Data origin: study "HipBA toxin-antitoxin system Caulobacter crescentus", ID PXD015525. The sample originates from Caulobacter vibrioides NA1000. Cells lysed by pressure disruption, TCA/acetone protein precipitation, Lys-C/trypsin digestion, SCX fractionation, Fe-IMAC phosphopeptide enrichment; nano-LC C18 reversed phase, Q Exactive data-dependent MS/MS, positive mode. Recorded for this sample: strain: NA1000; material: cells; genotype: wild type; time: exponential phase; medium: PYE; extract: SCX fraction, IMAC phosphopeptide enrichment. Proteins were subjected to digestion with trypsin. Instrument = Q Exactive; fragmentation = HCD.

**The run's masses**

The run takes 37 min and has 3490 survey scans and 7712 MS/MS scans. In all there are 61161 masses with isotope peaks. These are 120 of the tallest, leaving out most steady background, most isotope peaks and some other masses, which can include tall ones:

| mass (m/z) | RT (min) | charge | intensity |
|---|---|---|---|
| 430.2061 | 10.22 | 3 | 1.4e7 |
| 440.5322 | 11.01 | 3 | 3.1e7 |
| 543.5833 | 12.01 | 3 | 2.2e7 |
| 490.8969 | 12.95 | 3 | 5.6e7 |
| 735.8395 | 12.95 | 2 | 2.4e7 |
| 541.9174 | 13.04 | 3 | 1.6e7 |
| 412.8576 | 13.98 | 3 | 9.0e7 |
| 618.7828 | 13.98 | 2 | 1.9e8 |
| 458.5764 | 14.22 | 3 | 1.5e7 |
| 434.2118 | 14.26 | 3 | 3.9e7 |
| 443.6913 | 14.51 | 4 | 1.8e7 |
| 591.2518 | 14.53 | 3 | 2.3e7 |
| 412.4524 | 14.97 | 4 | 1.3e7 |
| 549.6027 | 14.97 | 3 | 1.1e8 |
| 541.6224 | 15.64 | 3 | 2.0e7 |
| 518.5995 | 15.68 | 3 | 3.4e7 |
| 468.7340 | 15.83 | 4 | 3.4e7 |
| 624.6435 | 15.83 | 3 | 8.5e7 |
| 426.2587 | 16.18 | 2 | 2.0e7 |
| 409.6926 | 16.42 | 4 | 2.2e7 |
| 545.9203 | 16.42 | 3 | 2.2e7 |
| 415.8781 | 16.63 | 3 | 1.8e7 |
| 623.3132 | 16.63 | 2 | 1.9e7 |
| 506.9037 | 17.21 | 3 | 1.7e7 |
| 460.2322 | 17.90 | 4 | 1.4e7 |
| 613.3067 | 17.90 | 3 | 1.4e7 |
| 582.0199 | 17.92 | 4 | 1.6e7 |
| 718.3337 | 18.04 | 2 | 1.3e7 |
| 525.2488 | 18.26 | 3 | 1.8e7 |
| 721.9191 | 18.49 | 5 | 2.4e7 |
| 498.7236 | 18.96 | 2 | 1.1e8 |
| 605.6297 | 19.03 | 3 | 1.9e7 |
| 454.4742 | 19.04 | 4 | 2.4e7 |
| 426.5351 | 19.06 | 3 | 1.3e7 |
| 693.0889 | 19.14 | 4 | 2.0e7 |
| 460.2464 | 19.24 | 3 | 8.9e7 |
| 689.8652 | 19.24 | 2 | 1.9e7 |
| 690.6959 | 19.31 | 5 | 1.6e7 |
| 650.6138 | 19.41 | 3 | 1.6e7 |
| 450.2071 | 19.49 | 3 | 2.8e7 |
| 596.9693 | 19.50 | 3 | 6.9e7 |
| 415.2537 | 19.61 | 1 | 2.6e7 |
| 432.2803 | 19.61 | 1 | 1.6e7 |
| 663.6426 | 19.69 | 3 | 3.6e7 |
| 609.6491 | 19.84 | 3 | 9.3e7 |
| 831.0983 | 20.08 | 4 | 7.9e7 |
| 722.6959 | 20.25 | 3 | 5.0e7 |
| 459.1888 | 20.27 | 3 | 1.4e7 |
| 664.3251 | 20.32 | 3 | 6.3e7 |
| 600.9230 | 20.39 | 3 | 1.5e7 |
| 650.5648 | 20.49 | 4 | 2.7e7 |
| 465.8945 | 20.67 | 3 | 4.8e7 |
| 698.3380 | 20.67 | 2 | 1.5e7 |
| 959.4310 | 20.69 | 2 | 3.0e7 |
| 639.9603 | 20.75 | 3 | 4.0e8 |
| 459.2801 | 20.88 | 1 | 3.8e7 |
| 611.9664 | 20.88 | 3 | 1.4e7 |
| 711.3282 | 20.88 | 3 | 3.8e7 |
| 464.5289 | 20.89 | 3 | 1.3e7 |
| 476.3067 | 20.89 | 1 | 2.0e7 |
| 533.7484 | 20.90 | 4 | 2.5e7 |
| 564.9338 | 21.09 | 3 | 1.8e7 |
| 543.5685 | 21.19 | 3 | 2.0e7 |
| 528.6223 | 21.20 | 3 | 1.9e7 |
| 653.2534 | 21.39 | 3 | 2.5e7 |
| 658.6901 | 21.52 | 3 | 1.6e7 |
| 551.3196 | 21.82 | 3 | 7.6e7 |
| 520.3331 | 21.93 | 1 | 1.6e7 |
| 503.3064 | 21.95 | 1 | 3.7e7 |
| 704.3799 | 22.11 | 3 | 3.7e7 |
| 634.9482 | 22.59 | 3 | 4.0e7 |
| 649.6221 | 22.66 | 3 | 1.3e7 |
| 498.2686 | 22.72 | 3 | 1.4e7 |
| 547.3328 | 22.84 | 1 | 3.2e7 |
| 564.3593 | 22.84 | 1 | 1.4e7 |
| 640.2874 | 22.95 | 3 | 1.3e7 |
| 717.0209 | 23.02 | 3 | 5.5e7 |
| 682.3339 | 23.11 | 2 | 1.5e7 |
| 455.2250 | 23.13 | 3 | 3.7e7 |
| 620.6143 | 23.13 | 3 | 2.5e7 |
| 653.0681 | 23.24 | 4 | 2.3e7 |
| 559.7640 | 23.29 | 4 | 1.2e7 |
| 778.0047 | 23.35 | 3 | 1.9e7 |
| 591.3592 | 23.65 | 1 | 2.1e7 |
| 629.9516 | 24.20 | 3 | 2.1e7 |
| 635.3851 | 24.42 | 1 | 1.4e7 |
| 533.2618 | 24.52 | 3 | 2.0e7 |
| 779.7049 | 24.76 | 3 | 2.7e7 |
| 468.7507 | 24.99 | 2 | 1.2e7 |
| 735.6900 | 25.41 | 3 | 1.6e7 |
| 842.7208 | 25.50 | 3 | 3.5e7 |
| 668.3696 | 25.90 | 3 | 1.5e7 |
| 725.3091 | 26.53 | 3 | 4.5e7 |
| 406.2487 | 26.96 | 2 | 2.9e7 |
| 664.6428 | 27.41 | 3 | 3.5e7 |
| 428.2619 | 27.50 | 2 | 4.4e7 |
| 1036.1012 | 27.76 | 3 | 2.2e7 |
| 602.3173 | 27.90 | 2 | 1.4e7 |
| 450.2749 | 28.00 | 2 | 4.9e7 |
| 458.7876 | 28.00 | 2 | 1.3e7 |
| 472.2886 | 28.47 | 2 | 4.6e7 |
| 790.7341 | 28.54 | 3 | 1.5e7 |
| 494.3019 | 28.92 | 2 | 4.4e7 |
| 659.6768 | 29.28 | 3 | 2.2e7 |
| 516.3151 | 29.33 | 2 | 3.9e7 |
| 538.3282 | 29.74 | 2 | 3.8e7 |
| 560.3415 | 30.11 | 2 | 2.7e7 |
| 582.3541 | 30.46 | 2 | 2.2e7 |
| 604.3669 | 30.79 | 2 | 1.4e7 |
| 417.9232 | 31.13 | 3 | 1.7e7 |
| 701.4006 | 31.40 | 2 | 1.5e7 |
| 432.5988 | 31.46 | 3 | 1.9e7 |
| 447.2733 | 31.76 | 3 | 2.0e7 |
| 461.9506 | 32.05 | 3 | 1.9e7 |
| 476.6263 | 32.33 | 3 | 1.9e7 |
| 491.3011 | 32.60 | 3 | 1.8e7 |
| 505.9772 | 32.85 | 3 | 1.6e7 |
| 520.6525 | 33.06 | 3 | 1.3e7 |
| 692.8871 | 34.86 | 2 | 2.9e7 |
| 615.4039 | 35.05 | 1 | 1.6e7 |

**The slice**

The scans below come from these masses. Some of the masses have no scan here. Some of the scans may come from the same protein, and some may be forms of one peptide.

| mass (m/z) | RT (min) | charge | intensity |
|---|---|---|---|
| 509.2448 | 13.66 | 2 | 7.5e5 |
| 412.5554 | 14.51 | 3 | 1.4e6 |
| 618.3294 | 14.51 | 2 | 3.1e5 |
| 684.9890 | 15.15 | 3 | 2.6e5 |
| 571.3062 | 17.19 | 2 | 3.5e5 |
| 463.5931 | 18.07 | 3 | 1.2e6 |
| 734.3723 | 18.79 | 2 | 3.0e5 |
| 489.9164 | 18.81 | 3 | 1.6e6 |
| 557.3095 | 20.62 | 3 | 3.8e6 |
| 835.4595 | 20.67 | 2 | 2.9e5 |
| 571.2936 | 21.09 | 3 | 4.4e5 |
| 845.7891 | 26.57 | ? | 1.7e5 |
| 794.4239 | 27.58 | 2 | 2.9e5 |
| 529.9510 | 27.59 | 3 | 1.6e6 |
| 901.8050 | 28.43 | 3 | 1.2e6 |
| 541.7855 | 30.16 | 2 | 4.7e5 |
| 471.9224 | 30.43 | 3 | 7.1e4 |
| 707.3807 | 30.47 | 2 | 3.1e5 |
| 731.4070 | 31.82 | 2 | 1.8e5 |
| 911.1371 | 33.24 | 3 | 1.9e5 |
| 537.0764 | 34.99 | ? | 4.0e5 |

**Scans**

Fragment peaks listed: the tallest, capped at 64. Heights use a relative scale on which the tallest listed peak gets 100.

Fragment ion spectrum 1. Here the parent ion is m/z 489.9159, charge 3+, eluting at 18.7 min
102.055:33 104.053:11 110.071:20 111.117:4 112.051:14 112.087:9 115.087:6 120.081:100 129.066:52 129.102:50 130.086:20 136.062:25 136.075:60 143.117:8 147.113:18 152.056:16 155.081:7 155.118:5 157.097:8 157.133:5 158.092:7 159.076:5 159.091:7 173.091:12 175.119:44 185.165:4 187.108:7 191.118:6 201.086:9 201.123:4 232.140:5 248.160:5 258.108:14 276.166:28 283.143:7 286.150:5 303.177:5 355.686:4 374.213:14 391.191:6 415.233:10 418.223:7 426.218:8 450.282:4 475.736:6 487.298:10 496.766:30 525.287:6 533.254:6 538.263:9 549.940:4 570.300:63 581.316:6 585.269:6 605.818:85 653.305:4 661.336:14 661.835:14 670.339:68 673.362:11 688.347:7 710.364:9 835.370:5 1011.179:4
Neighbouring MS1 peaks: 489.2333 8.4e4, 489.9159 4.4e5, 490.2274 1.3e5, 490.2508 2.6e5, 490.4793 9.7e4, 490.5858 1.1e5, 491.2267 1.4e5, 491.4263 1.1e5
Ion assignments: [(175.119, "y1 +R"), (303.177, "y2 +Q"), (374.213, "y3 +A"), (487.298, "y4 +I"), (673.362, "y6 +GE"), (415.233, "y7++ +R"), (496.766, "y8++ +Y"), (570.300, "y9++ +F"), (605.818, "y10++ +A"), (670.339, "y11++ +E"), (129.066, "b2 +GA"), (258.108, "b3 +E"), (158.092, "y1-NH3"), (286.150, "y2-NH3"), (661.336, "y11-H2O++"), (835.370, "b8-NH3"), (173.091, "internal AE-CO"), (201.086, "internal AE"), (102.055, "immonium E"), (112.087, "immonium R-NH3"), (120.081, "immonium F"), (136.075, "immonium Y"), (661.835, "y11-H2O++ isotope")]
Best hit: GAEAFYRGEIAQR (confident)
Source protein: Glutathione hydrolase proenzyme (CCNA_01035, A0A0H3C5B7)

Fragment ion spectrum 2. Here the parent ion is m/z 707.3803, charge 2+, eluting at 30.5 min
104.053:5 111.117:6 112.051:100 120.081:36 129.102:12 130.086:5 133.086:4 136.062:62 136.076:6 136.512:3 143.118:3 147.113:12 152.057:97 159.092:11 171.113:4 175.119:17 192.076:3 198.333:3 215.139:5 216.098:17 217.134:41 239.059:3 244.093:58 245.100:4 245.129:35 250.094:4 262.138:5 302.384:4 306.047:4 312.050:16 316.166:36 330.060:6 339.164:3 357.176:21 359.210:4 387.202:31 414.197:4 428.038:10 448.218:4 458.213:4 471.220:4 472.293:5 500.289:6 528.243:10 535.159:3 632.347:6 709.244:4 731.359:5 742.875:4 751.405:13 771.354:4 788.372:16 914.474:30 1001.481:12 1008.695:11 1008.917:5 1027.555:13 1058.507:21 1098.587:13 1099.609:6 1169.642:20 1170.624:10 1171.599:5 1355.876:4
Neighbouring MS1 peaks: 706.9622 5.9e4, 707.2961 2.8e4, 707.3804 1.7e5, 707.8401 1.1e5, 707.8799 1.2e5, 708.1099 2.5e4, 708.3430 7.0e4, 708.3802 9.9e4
Ion assignments: [(175.119, "y1 +R"), (751.405, "y6"), (914.474, "y7 +Y"), (1027.555, "y8 +I"), (1098.587, "y9 +A"), (1169.642, "y10 +A"), (245.129, "b2 +PF"), (316.166, "b3 +A"), (387.202, "b4 +A"), (500.289, "b5 +I"), (217.134, "a2"), (359.210, "a4"), (472.293, "a5"), (120.081, "immonium F"), (136.076, "immonium Y")]
Best hit: PFAAIYSTFLQR (probable)

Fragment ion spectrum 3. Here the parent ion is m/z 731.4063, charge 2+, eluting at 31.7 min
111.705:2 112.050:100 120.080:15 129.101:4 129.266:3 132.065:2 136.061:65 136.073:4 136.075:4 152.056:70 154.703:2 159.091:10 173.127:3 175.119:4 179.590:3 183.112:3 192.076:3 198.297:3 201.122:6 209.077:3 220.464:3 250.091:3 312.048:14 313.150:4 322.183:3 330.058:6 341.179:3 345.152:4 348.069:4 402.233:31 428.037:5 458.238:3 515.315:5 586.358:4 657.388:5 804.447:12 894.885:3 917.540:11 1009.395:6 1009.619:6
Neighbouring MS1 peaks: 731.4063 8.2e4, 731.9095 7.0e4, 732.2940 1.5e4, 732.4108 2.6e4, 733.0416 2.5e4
Ion assignments: [(402.233, "y4"), (515.315, "y5 +L"), (586.358, "y6 +A"), (657.388, "y7 +A"), (804.447, "y8 +F"), (917.540, "y9 +L"), (201.122, "b2 +VT"), (129.101, "y1-H2O"), (183.112, "b2-H2O"), (341.179, "b4-H2O"), (173.127, "a2"), (345.152, "internal TGW"), (458.238, "internal TGWL"), (120.080, "immonium F"), (159.091, "immonium W")]
Best hit: VTTGWLFAALPGTK (confident)
Source protein: UDP-N-acetylmuramoyl-L-alanyl-D-glutamate--2,6-diaminopimelate ligase (murE, Q9A595)

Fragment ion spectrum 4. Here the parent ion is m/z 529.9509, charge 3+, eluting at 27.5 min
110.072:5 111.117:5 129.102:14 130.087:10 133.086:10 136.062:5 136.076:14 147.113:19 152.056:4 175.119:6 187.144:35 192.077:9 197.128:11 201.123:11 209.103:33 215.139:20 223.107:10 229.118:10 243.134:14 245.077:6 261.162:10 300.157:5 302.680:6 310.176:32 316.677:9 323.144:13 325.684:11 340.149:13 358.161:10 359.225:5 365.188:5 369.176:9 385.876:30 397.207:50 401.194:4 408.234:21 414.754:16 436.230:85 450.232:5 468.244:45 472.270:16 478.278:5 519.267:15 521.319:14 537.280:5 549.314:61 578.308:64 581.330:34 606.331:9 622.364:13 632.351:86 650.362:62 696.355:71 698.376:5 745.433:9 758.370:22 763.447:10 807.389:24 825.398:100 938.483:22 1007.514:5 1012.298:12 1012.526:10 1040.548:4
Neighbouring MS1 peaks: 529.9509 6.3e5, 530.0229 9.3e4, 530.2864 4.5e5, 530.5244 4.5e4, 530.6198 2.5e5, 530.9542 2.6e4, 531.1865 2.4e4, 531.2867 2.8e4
Ion assignments: [(147.113, "y1 +K"), (310.176, "y2 +Y"), (397.207, "y3 +S"), (468.244, "y4 +A"), (581.330, "y5 +L"), (696.355, "y6 +D"), (825.398, "y7 +E"), (938.483, "y8 +L"), (209.103, "b2 +AH"), (323.144, "b4 +GG"), (436.230, "b5 +L"), (549.314, "b6 +I"), (650.362, "b7 +T"), (325.684, "b7++"), (763.447, "b8 +L"), (1007.514, "b10 +ED"), (129.102, "y1-H2O"), (130.087, "y1-NH3"), (450.232, "y4-H2O"), (807.389, "y7-H2O"), (632.351, "b7-H2O"), (316.677, "b7-H2O++"), (745.433, "b8-H2O"), (408.234, "a5"), (521.319, "a6"), (622.364, "a7"), (187.144, "internal IT-CO"), (197.128, "internal IT-H2O"), (201.123, "internal DL-CO"), (215.139, "internal IT"), (229.118, "internal DL"), (243.134, "internal LE"), (245.077, "internal ED"), (300.157, "internal DLA"), (340.149, "internal LED-H2O"), (358.161, "internal LED"), (110.072, "immonium H"), (136.076, "immonium Y")]
Best hit: AHGGLITLEDLASYK (confident)
Source protein: Glutathione hydrolase proenzyme (CCNA_01035, A0A0H3C5B7)

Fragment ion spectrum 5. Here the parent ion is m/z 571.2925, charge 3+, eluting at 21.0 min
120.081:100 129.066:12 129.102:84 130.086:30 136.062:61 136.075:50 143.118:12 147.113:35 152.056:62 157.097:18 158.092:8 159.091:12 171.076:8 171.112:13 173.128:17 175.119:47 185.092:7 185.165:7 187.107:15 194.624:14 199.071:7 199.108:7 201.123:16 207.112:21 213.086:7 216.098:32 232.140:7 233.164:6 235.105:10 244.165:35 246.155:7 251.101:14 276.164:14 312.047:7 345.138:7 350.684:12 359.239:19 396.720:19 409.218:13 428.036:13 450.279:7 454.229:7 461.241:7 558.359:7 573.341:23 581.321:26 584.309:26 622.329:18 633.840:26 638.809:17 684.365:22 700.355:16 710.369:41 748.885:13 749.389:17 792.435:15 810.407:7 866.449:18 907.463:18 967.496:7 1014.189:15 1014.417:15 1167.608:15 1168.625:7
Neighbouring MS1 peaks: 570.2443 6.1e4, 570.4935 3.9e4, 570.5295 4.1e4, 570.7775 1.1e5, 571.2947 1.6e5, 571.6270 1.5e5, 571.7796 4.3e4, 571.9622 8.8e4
Ion assignments: [(147.113, "y1 +K"), (244.165, "y2 +P"), (792.435, "y7"), (396.720, "y7++"), (907.463, "y8 +D"), (454.229, "y8++"), (1167.608, "y10 +FI"), (584.309, "y10++"), (633.840, "y11++ +V"), (684.365, "y12++ +T"), (748.885, "y13++ +E"), (216.098, "b2 +TN"), (345.138, "b3 +E"), (129.102, "y1-H2O"), (130.086, "y1-NH3"), (199.071, "b2-NH3"), (120.081, "immonium F"), (136.075, "immonium Y"), (749.389, "y13++ isotope")]
Best hit: TNETVFIDYRGTAPK (confident)
Source protein: Glutathione hydrolase proenzyme (CCNA_01035, A0A0H3C5B7)

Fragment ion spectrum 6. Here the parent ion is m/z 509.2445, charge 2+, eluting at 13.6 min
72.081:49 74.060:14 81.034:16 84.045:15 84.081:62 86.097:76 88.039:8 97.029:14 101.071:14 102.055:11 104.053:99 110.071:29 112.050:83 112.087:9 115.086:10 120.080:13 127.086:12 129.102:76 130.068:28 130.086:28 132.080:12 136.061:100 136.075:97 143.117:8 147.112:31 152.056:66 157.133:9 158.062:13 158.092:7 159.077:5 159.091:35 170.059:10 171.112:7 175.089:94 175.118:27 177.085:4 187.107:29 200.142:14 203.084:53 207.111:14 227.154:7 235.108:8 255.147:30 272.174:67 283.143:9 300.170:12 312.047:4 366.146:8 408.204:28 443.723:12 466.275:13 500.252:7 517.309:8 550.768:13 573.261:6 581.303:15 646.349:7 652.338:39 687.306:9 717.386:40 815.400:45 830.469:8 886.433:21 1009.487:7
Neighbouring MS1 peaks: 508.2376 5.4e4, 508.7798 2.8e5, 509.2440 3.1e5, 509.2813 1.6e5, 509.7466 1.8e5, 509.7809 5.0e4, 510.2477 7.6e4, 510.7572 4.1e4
Ion assignments: [(147.112, "y1 +K"), (466.275, "y3 +RY"), (581.303, "y4 +D"), (652.338, "y5 +A"), (815.400, "y6 +Y"), (408.204, "y6++"), (886.433, "y7 +A"), (443.723, "y7++"), (203.084, "b2 +MA"), (366.146, "b3 +Y"), (129.102, "y1-H2O"), (130.086, "y1-NH3"), (175.089, "a2"), (84.081, "immonium K-NH3"), (88.039, "immonium D"), (104.053, "immonium M"), (112.087, "immonium R-NH3"), (136.075, "immonium Y")]
Best hit: MAYADRYK (confident)
Source protein: Glutathione hydrolase proenzyme (CCNA_01035, A0A0H3C5B7)

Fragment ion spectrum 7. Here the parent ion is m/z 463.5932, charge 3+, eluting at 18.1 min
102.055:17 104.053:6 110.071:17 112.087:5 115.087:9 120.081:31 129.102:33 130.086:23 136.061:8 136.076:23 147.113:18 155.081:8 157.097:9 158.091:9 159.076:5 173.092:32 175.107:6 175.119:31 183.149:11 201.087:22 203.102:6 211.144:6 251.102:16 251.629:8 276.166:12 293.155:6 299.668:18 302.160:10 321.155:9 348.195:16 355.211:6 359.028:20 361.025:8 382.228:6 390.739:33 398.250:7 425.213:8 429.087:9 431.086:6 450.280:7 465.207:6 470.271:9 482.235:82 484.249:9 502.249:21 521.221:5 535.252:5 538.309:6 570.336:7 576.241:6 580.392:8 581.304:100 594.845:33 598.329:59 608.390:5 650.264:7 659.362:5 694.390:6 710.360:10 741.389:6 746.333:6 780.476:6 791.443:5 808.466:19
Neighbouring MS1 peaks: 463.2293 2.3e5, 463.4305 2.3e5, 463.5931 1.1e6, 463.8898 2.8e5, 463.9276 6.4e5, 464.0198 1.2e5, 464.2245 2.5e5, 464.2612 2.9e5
Ion assignments: [(175.119, "y1 +R"), (425.213, "y3 +SY"), (482.235, "y4 +G"), (581.304, "y5 +V"), (694.390, "y6 +L"), (791.443, "y7 +P"), (594.845, "y10++ +IRQ"), (659.362, "y11++ +E"), (201.087, "b2 +AE"), (470.271, "b4 +IR"), (598.329, "b5 +Q"), (299.668, "b5++"), (348.195, "b6++ +P"), (808.466, "b7 +L"), (158.091, "y1-NH3"), (321.155, "y2-NH3"), (465.207, "y4-NH3"), (173.092, "a2"), (570.336, "a5"), (780.476, "a7"), (129.102, "internal VG-CO"), (157.097, "internal VG"), (183.149, "internal PL-CO"), (211.144, "internal PL"), (251.102, "internal SY"), (398.250, "internal IRQ"), (102.055, "immonium E"), (112.087, "immonium R-NH3"), (136.076, "immonium Y")]
Best hit: AEIRQPLVGSYR (confident)
Source protein: Glutathione hydrolase proenzyme (CCNA_01035, A0A0H3C5B7)

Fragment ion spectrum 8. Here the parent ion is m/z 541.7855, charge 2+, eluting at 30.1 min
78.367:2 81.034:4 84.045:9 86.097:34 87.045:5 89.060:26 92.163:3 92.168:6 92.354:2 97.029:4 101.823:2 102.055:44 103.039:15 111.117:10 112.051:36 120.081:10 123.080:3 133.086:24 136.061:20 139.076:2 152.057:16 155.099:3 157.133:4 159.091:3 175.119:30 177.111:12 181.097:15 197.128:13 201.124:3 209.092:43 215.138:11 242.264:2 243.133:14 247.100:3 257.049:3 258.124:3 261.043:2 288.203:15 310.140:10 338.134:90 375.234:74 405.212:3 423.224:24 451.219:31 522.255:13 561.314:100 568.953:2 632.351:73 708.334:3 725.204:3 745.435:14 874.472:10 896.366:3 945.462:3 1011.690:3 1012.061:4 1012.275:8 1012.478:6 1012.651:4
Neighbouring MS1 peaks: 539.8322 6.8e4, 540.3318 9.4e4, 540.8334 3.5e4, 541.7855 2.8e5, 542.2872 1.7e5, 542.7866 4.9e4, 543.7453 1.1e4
Ion assignments: [(175.119, "y1 +R"), (288.203, "y2 +L"), (375.234, "y3 +S"), (561.314, "y4 +W"), (632.351, "y5 +A"), (745.435, "y6 +L"), (874.472, "y7 +E"), (209.092, "b2 +(pyro)-QP"), (338.134, "b3 +E"), (451.219, "b4 +L"), (522.255, "b5 +A"), (708.334, "b6 +W"), (84.045, "a1"), (181.097, "a2"), (310.140, "a3"), (423.224, "a4"), (201.124, "internal SL"), (215.138, "internal EL-CO"), (243.133, "internal EL"), (258.124, "internal AW"), (86.097, "immonium L/I"), (102.055, "immonium E"), (159.091, "immonium W")]
Best hit: (pyro)-QPELAWSLR (confident)
Source protein: Glutathione hydrolase proenzyme (CCNA_01035, A0A0H3C5B7)

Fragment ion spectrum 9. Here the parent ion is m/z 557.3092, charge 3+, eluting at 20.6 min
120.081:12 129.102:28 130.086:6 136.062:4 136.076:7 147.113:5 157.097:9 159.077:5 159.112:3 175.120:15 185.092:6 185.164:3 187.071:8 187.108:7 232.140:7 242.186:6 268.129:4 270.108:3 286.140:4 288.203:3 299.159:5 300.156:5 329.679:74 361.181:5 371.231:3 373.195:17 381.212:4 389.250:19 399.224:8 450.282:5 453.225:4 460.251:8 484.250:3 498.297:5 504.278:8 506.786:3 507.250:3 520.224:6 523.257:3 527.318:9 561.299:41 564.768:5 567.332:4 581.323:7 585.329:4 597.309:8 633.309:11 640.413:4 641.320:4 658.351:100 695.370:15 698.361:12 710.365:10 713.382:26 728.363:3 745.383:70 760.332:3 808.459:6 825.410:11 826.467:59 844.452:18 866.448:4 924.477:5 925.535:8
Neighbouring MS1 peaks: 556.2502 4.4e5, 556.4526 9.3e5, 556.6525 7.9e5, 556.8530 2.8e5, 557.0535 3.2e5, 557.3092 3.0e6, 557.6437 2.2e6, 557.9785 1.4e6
Ion assignments: [(175.120, "y1 +R"), (288.203, "y2 +I"), (389.250, "y3 +T"), (504.278, "y4 +D"), (561.299, "y5 +G"), (658.351, "y6 +P"), (329.679, "y6++"), (745.383, "y7 +S"), (373.195, "y7++"), (844.452, "y8 +V"), (187.071, "b2 +GE"), (300.156, "b3 +L"), (713.382, "b7"), (826.467, "b8 +L"), (925.535, "b9 +V"), (506.786, "b10++ +S"), (641.320, "y6-NH3"), (728.363, "y7-NH3"), (695.370, "b7-H2O"), (808.459, "b8-H2O"), (159.077, "a2"), (157.097, "internal PS-CO"), (159.112, "internal VS-CO"), (185.092, "internal PS"), (187.108, "internal VS"), (242.186, "internal LK"), (268.129, "internal PST-H2O"), (270.108, "internal PGD"), (286.140, "internal PST"), (371.231, "internal ELK"), (399.224, "internal PSTL")]
Best hit: GELKPSTLVSPGDTIR (confident)
Source protein: Polysaccharide export protein (CCNA_00168, A0A0H3C4L8)
Likely co-fragmented peptide: KPVGGGAEEVLLDEEK [z=3] - y1 147.113, y4 520.224, y5 633.309, b9 825.410, b10 924.477

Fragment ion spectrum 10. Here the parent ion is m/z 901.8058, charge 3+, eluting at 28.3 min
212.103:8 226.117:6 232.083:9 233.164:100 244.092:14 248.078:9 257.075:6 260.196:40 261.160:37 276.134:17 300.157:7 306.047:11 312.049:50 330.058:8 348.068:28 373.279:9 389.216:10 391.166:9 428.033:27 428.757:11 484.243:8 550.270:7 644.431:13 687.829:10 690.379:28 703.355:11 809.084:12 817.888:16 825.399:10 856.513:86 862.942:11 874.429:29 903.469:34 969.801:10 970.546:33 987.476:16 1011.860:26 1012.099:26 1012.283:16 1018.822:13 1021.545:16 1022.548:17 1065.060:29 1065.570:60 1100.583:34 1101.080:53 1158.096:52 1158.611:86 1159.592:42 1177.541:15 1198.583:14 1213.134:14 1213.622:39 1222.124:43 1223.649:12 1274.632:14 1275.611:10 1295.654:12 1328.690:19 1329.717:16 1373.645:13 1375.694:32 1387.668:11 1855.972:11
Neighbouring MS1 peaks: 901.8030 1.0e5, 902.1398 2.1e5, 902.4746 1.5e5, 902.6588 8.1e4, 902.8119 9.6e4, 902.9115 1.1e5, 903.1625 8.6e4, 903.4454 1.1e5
Ion assignments: [(260.196, "y2 +LK"), (373.279, "y3 +I"), (644.431, "y6 +TVA"), (856.513, "y8 +PD"), (428.757, "y8++"), (970.546, "y9 +N"), (1021.545, "y18++"), (1065.060, "y19++ +S"), (1100.583, "y20++ +A"), (1158.096, "y21++ +D"), (1222.124, "y22++ +Q"), (1295.654, "y23++ +F"), (261.160, "b2 +IF"), (389.216, "b3 +Q"), (1375.694, "b12"), (1213.134, "y22-H2O++"), (233.164, "a2"), (212.103, "internal PN"), (244.092, "internal QD"), (276.134, "internal FQ"), (1065.570, "y19++ isotope"), (1101.080, "y20++ isotope")]
Best hit: IFQDASDTLRVEPNFNPDTVAILK (confident)
Source protein: Glutathione hydrolase proenzyme (CCNA_01035, A0A0H3C5B7)

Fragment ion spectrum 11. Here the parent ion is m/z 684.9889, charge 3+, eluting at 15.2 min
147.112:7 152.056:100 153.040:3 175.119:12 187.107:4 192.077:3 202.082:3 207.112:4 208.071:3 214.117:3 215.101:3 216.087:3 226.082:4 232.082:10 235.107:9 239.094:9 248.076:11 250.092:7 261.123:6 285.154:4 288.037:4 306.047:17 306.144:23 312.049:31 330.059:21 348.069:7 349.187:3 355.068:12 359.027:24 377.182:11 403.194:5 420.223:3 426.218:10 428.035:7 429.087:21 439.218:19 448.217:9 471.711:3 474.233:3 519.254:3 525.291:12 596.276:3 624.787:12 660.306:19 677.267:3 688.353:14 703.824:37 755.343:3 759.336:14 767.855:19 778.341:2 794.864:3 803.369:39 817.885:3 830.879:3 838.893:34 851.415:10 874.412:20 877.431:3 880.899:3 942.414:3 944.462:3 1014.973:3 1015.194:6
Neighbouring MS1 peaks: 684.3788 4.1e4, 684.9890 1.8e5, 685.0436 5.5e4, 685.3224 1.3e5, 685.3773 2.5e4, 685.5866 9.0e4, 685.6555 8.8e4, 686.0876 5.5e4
Ion assignments: [(175.119, "y1 +R"), (877.431, "y8"), (439.218, "y8++"), (596.276, "y12++"), (624.787, "y13++ +G"), (660.306, "y14++ +A"), (703.824, "y15++ +S"), (767.855, "y16++ +Q"), (874.412, "y19++ +AAA"), (306.144, "b3 +AAY"), (377.182, "b4 +A"), (448.217, "b5 +A"), (519.254, "b6 +A"), (803.369, "b18++"), (838.893, "b19++ +A"), (688.353, "y6-NH3"), (759.336, "y16-NH3++"), (794.864, "b18-NH3++"), (349.187, "a4"), (420.223, "a5"), (207.112, "internal AY-CO"), (214.117, "internal AAA"), (235.107, "internal AY")]
Best hit: AAYAAAQSAGGAADGDRTAMAR (confident)
Source protein: Transcription elongation factor GreB (greB, A0A0H3C8P2)

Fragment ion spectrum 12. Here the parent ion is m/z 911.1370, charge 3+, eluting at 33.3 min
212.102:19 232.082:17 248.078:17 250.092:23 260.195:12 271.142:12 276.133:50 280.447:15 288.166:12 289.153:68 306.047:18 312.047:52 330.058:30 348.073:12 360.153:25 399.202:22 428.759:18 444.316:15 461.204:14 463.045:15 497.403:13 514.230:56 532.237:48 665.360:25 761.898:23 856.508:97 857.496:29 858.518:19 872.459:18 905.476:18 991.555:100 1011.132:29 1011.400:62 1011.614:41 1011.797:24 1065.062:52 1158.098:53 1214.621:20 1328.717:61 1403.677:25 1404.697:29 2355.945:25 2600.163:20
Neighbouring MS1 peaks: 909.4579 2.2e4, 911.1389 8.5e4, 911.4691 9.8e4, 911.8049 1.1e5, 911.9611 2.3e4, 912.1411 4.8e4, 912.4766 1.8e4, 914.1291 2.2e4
Ion assignments: [(260.195, "y2 +LK"), (444.316, "y4 +AI"), (856.508, "y8"), (428.759, "y8++"), (1328.717, "y12"), (1065.062, "y19++"), (1158.098, "y21++ +DA"), (289.153, "b2 +(fo)-IF"), (532.237, "b4 +QD"), (1403.677, "b12"), (271.142, "b2-H2O"), (399.202, "b3-H2O"), (514.230, "b4-H2O"), (212.102, "internal PN"), (276.133, "internal FQ")]
Best hit: (fo)-IFQDASDTLRVEPNFNPDTVAILK (unlikely)
Source protein: Glutathione hydrolase proenzyme (CCNA_01035, A0A0H3C5B7), if the peptide is right

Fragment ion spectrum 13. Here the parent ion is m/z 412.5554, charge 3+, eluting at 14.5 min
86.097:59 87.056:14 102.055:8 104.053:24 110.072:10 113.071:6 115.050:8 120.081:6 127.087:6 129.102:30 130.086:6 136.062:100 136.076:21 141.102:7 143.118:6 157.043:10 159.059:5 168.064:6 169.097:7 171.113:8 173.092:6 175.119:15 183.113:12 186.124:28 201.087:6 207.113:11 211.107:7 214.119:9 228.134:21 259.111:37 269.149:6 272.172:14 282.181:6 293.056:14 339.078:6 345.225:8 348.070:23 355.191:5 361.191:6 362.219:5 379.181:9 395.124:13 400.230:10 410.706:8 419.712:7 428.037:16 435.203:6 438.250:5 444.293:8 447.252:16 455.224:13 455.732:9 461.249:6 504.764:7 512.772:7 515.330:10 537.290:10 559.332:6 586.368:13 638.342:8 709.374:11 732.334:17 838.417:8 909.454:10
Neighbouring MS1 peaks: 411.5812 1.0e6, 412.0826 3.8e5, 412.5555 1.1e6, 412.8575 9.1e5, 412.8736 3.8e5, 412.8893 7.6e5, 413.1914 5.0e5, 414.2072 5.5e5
Ion assignments: [(175.119, "y1 +R"), (272.172, "y2 +P"), (400.230, "y3 +Q"), (537.290, "y4 +H"), (269.149, "y4++"), (638.342, "y5 +T"), (709.374, "y6 +A"), (355.191, "y6++"), (838.417, "y7 +E"), (419.712, "y7++"), (909.454, "y8 +A"), (504.764, "y9++ +V"), (228.134, "b2 +LN"), (410.706, "y7-H2O++"), (211.107, "b2-NH3"), (86.097, "immonium L/I"), (87.056, "immonium N"), (102.055, "immonium E"), (110.072, "immonium H")]
Best hit: LNVAEATHQPR (confident)
Source protein: Glutathione hydrolase proenzyme (CCNA_01035, A0A0H3C5B7)

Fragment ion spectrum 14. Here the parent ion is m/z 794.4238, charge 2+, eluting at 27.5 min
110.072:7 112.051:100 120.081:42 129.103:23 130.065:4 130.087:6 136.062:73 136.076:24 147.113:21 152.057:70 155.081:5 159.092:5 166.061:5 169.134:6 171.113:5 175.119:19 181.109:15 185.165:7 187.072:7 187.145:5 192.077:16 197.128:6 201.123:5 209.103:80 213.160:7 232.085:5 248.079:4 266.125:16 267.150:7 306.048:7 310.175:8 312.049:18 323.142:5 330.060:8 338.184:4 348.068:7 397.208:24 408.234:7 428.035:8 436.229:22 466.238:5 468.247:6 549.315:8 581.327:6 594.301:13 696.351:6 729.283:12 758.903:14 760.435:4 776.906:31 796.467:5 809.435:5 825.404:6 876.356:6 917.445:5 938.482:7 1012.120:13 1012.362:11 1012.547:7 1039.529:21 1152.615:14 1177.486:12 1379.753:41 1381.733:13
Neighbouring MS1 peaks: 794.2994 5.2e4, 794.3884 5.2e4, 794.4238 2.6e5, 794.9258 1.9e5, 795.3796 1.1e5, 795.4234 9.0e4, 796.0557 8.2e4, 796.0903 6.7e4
Same neutral mass as scan 4, in a different charge state and at about the same time. Shared peaks include scan 4's y1, y2, y3, y4, y5, y6, y7 and y8.
Ion assignments: [(147.113, "y1 +K"), (310.175, "y2 +Y"), (397.208, "y3 +S"), (468.247, "y4 +A"), (581.327, "y5 +L"), (696.351, "y6 +D"), (825.404, "y7 +E"), (938.482, "y8 +L"), (1039.529, "y9 +T"), (1152.615, "y10 +I"), (1379.753, "y13 +GGL"), (758.903, "y14++ +H"), (209.103, "b2 +AH"), (266.125, "b3 +G"), (323.142, "b4 +G"), (436.229, "b5 +L"), (549.315, "b6 +I"), (129.103, "y1-H2O"), (130.087, "y1-NH3"), (181.109, "a2"), (408.234, "a5"), (110.072, "immonium H"), (136.076, "immonium Y")]
Best hit: AHGGLITLEDLASYK (confident)
Source protein: Glutathione hydrolase proenzyme (CCNA_01035, A0A0H3C5B7)

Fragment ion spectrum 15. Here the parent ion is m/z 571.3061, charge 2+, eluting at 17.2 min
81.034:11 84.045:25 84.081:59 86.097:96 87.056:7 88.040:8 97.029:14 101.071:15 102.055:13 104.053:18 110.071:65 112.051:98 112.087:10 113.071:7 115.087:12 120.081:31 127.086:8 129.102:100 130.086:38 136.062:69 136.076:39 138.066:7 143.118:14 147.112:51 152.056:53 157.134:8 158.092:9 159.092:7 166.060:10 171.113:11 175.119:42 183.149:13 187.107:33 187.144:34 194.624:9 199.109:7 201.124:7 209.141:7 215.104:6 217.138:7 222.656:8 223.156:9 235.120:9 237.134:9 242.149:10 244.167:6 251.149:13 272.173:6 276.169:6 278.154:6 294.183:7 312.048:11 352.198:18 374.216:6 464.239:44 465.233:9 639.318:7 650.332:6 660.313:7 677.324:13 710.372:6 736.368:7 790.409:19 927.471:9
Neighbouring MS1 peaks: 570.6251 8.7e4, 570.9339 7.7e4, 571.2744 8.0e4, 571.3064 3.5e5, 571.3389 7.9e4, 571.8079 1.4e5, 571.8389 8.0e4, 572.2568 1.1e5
Ion assignments: [(147.112, "y1 +K"), (278.154, "y2 +M"), (677.324, "y6"), (790.409, "y7 +L"), (927.471, "y8 +H"), (464.239, "y8++"), (352.198, "b3 +TLH"), (129.102, "y1-H2O"), (130.086, "y1-NH3"), (187.144, "a2"), (84.045, "immonium E-H2O"), (84.081, "immonium K-NH3"), (86.097, "immonium L/I"), (101.071, "immonium Q"), (102.055, "immonium E"), (104.053, "immonium M"), (110.071, "immonium H")]
Best hit: TLHLQAEAMK (confident)
Source protein: Glutathione hydrolase proenzyme (CCNA_01035, A0A0H3C5B7)

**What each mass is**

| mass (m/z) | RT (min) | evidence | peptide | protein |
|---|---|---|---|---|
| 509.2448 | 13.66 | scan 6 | MAYADRYK | Glutathione hydrolase proenzyme (A0A0H3C5B7) |
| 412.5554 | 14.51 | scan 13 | LNVAEATHQPR | Glutathione hydrolase proenzyme (A0A0H3C5B7) |
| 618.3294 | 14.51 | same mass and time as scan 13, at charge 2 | LNVAEATHQPR | Glutathione hydrolase proenzyme (A0A0H3C5B7) |
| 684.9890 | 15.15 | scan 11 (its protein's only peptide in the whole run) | AAYAAAQSAGGAADGDRTAMAR | greB (rests on one peptide) |
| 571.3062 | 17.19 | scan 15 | TLHLQAEAMK | Glutathione hydrolase proenzyme (A0A0H3C5B7) |
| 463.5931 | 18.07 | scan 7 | AEIRQPLVGSYR | Glutathione hydrolase proenzyme (A0A0H3C5B7) |
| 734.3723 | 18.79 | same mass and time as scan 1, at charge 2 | GAEAFYRGEIAQR | Glutathione hydrolase proenzyme (A0A0H3C5B7) |
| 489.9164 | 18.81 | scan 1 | GAEAFYRGEIAQR | Glutathione hydrolase proenzyme (A0A0H3C5B7) |
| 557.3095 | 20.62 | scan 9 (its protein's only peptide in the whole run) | GELKPSTLVSPGDTIR | Polysaccharide export protein (A0A0H3C4L8) (rests on one peptide) |
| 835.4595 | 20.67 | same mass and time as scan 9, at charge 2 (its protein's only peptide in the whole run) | GELKPSTLVSPGDTIR | Polysaccharide export protein (A0A0H3C4L8) (rests on one peptide) |
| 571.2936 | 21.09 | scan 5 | TNETVFIDYRGTAPK | Glutathione hydrolase proenzyme (A0A0H3C5B7) |
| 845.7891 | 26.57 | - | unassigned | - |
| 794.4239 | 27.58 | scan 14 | AHGGLITLEDLASYK | Glutathione hydrolase proenzyme (A0A0H3C5B7) |
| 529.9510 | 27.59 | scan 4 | AHGGLITLEDLASYK | Glutathione hydrolase proenzyme (A0A0H3C5B7) |
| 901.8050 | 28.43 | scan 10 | IFQDASDTLRVEPNFNPDTVAILK | Glutathione hydrolase proenzyme (A0A0H3C5B7) |
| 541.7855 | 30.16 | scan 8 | (pyro)-QPELAWSLR | Glutathione hydrolase proenzyme (A0A0H3C5B7) |
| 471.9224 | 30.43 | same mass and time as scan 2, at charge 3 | PFAAIYSTFLQR | - |
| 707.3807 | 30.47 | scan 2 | PFAAIYSTFLQR | - |
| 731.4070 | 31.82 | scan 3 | VTTGWLFAALPGTK | murE |
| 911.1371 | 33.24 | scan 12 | (fo)-IFQDASDTLRVEPNFNPDTVAILK (only a guess) | Glutathione hydrolase proenzyme (A0A0H3C5B7), if the peptide is right |
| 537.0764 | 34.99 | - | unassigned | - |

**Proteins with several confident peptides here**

- Scans 1, 4, 5, 6, 7, 8, 10, 13, 14 and 15: 9 peptides of Glutathione hydrolase proenzyme (CCNA_01035, A0A0H3C5B7). These scans cover residues 157-171, 276-284, 290-302, 309-335, 374-391 and 555-589 of its 630 residues. Scan 12 may belong here too.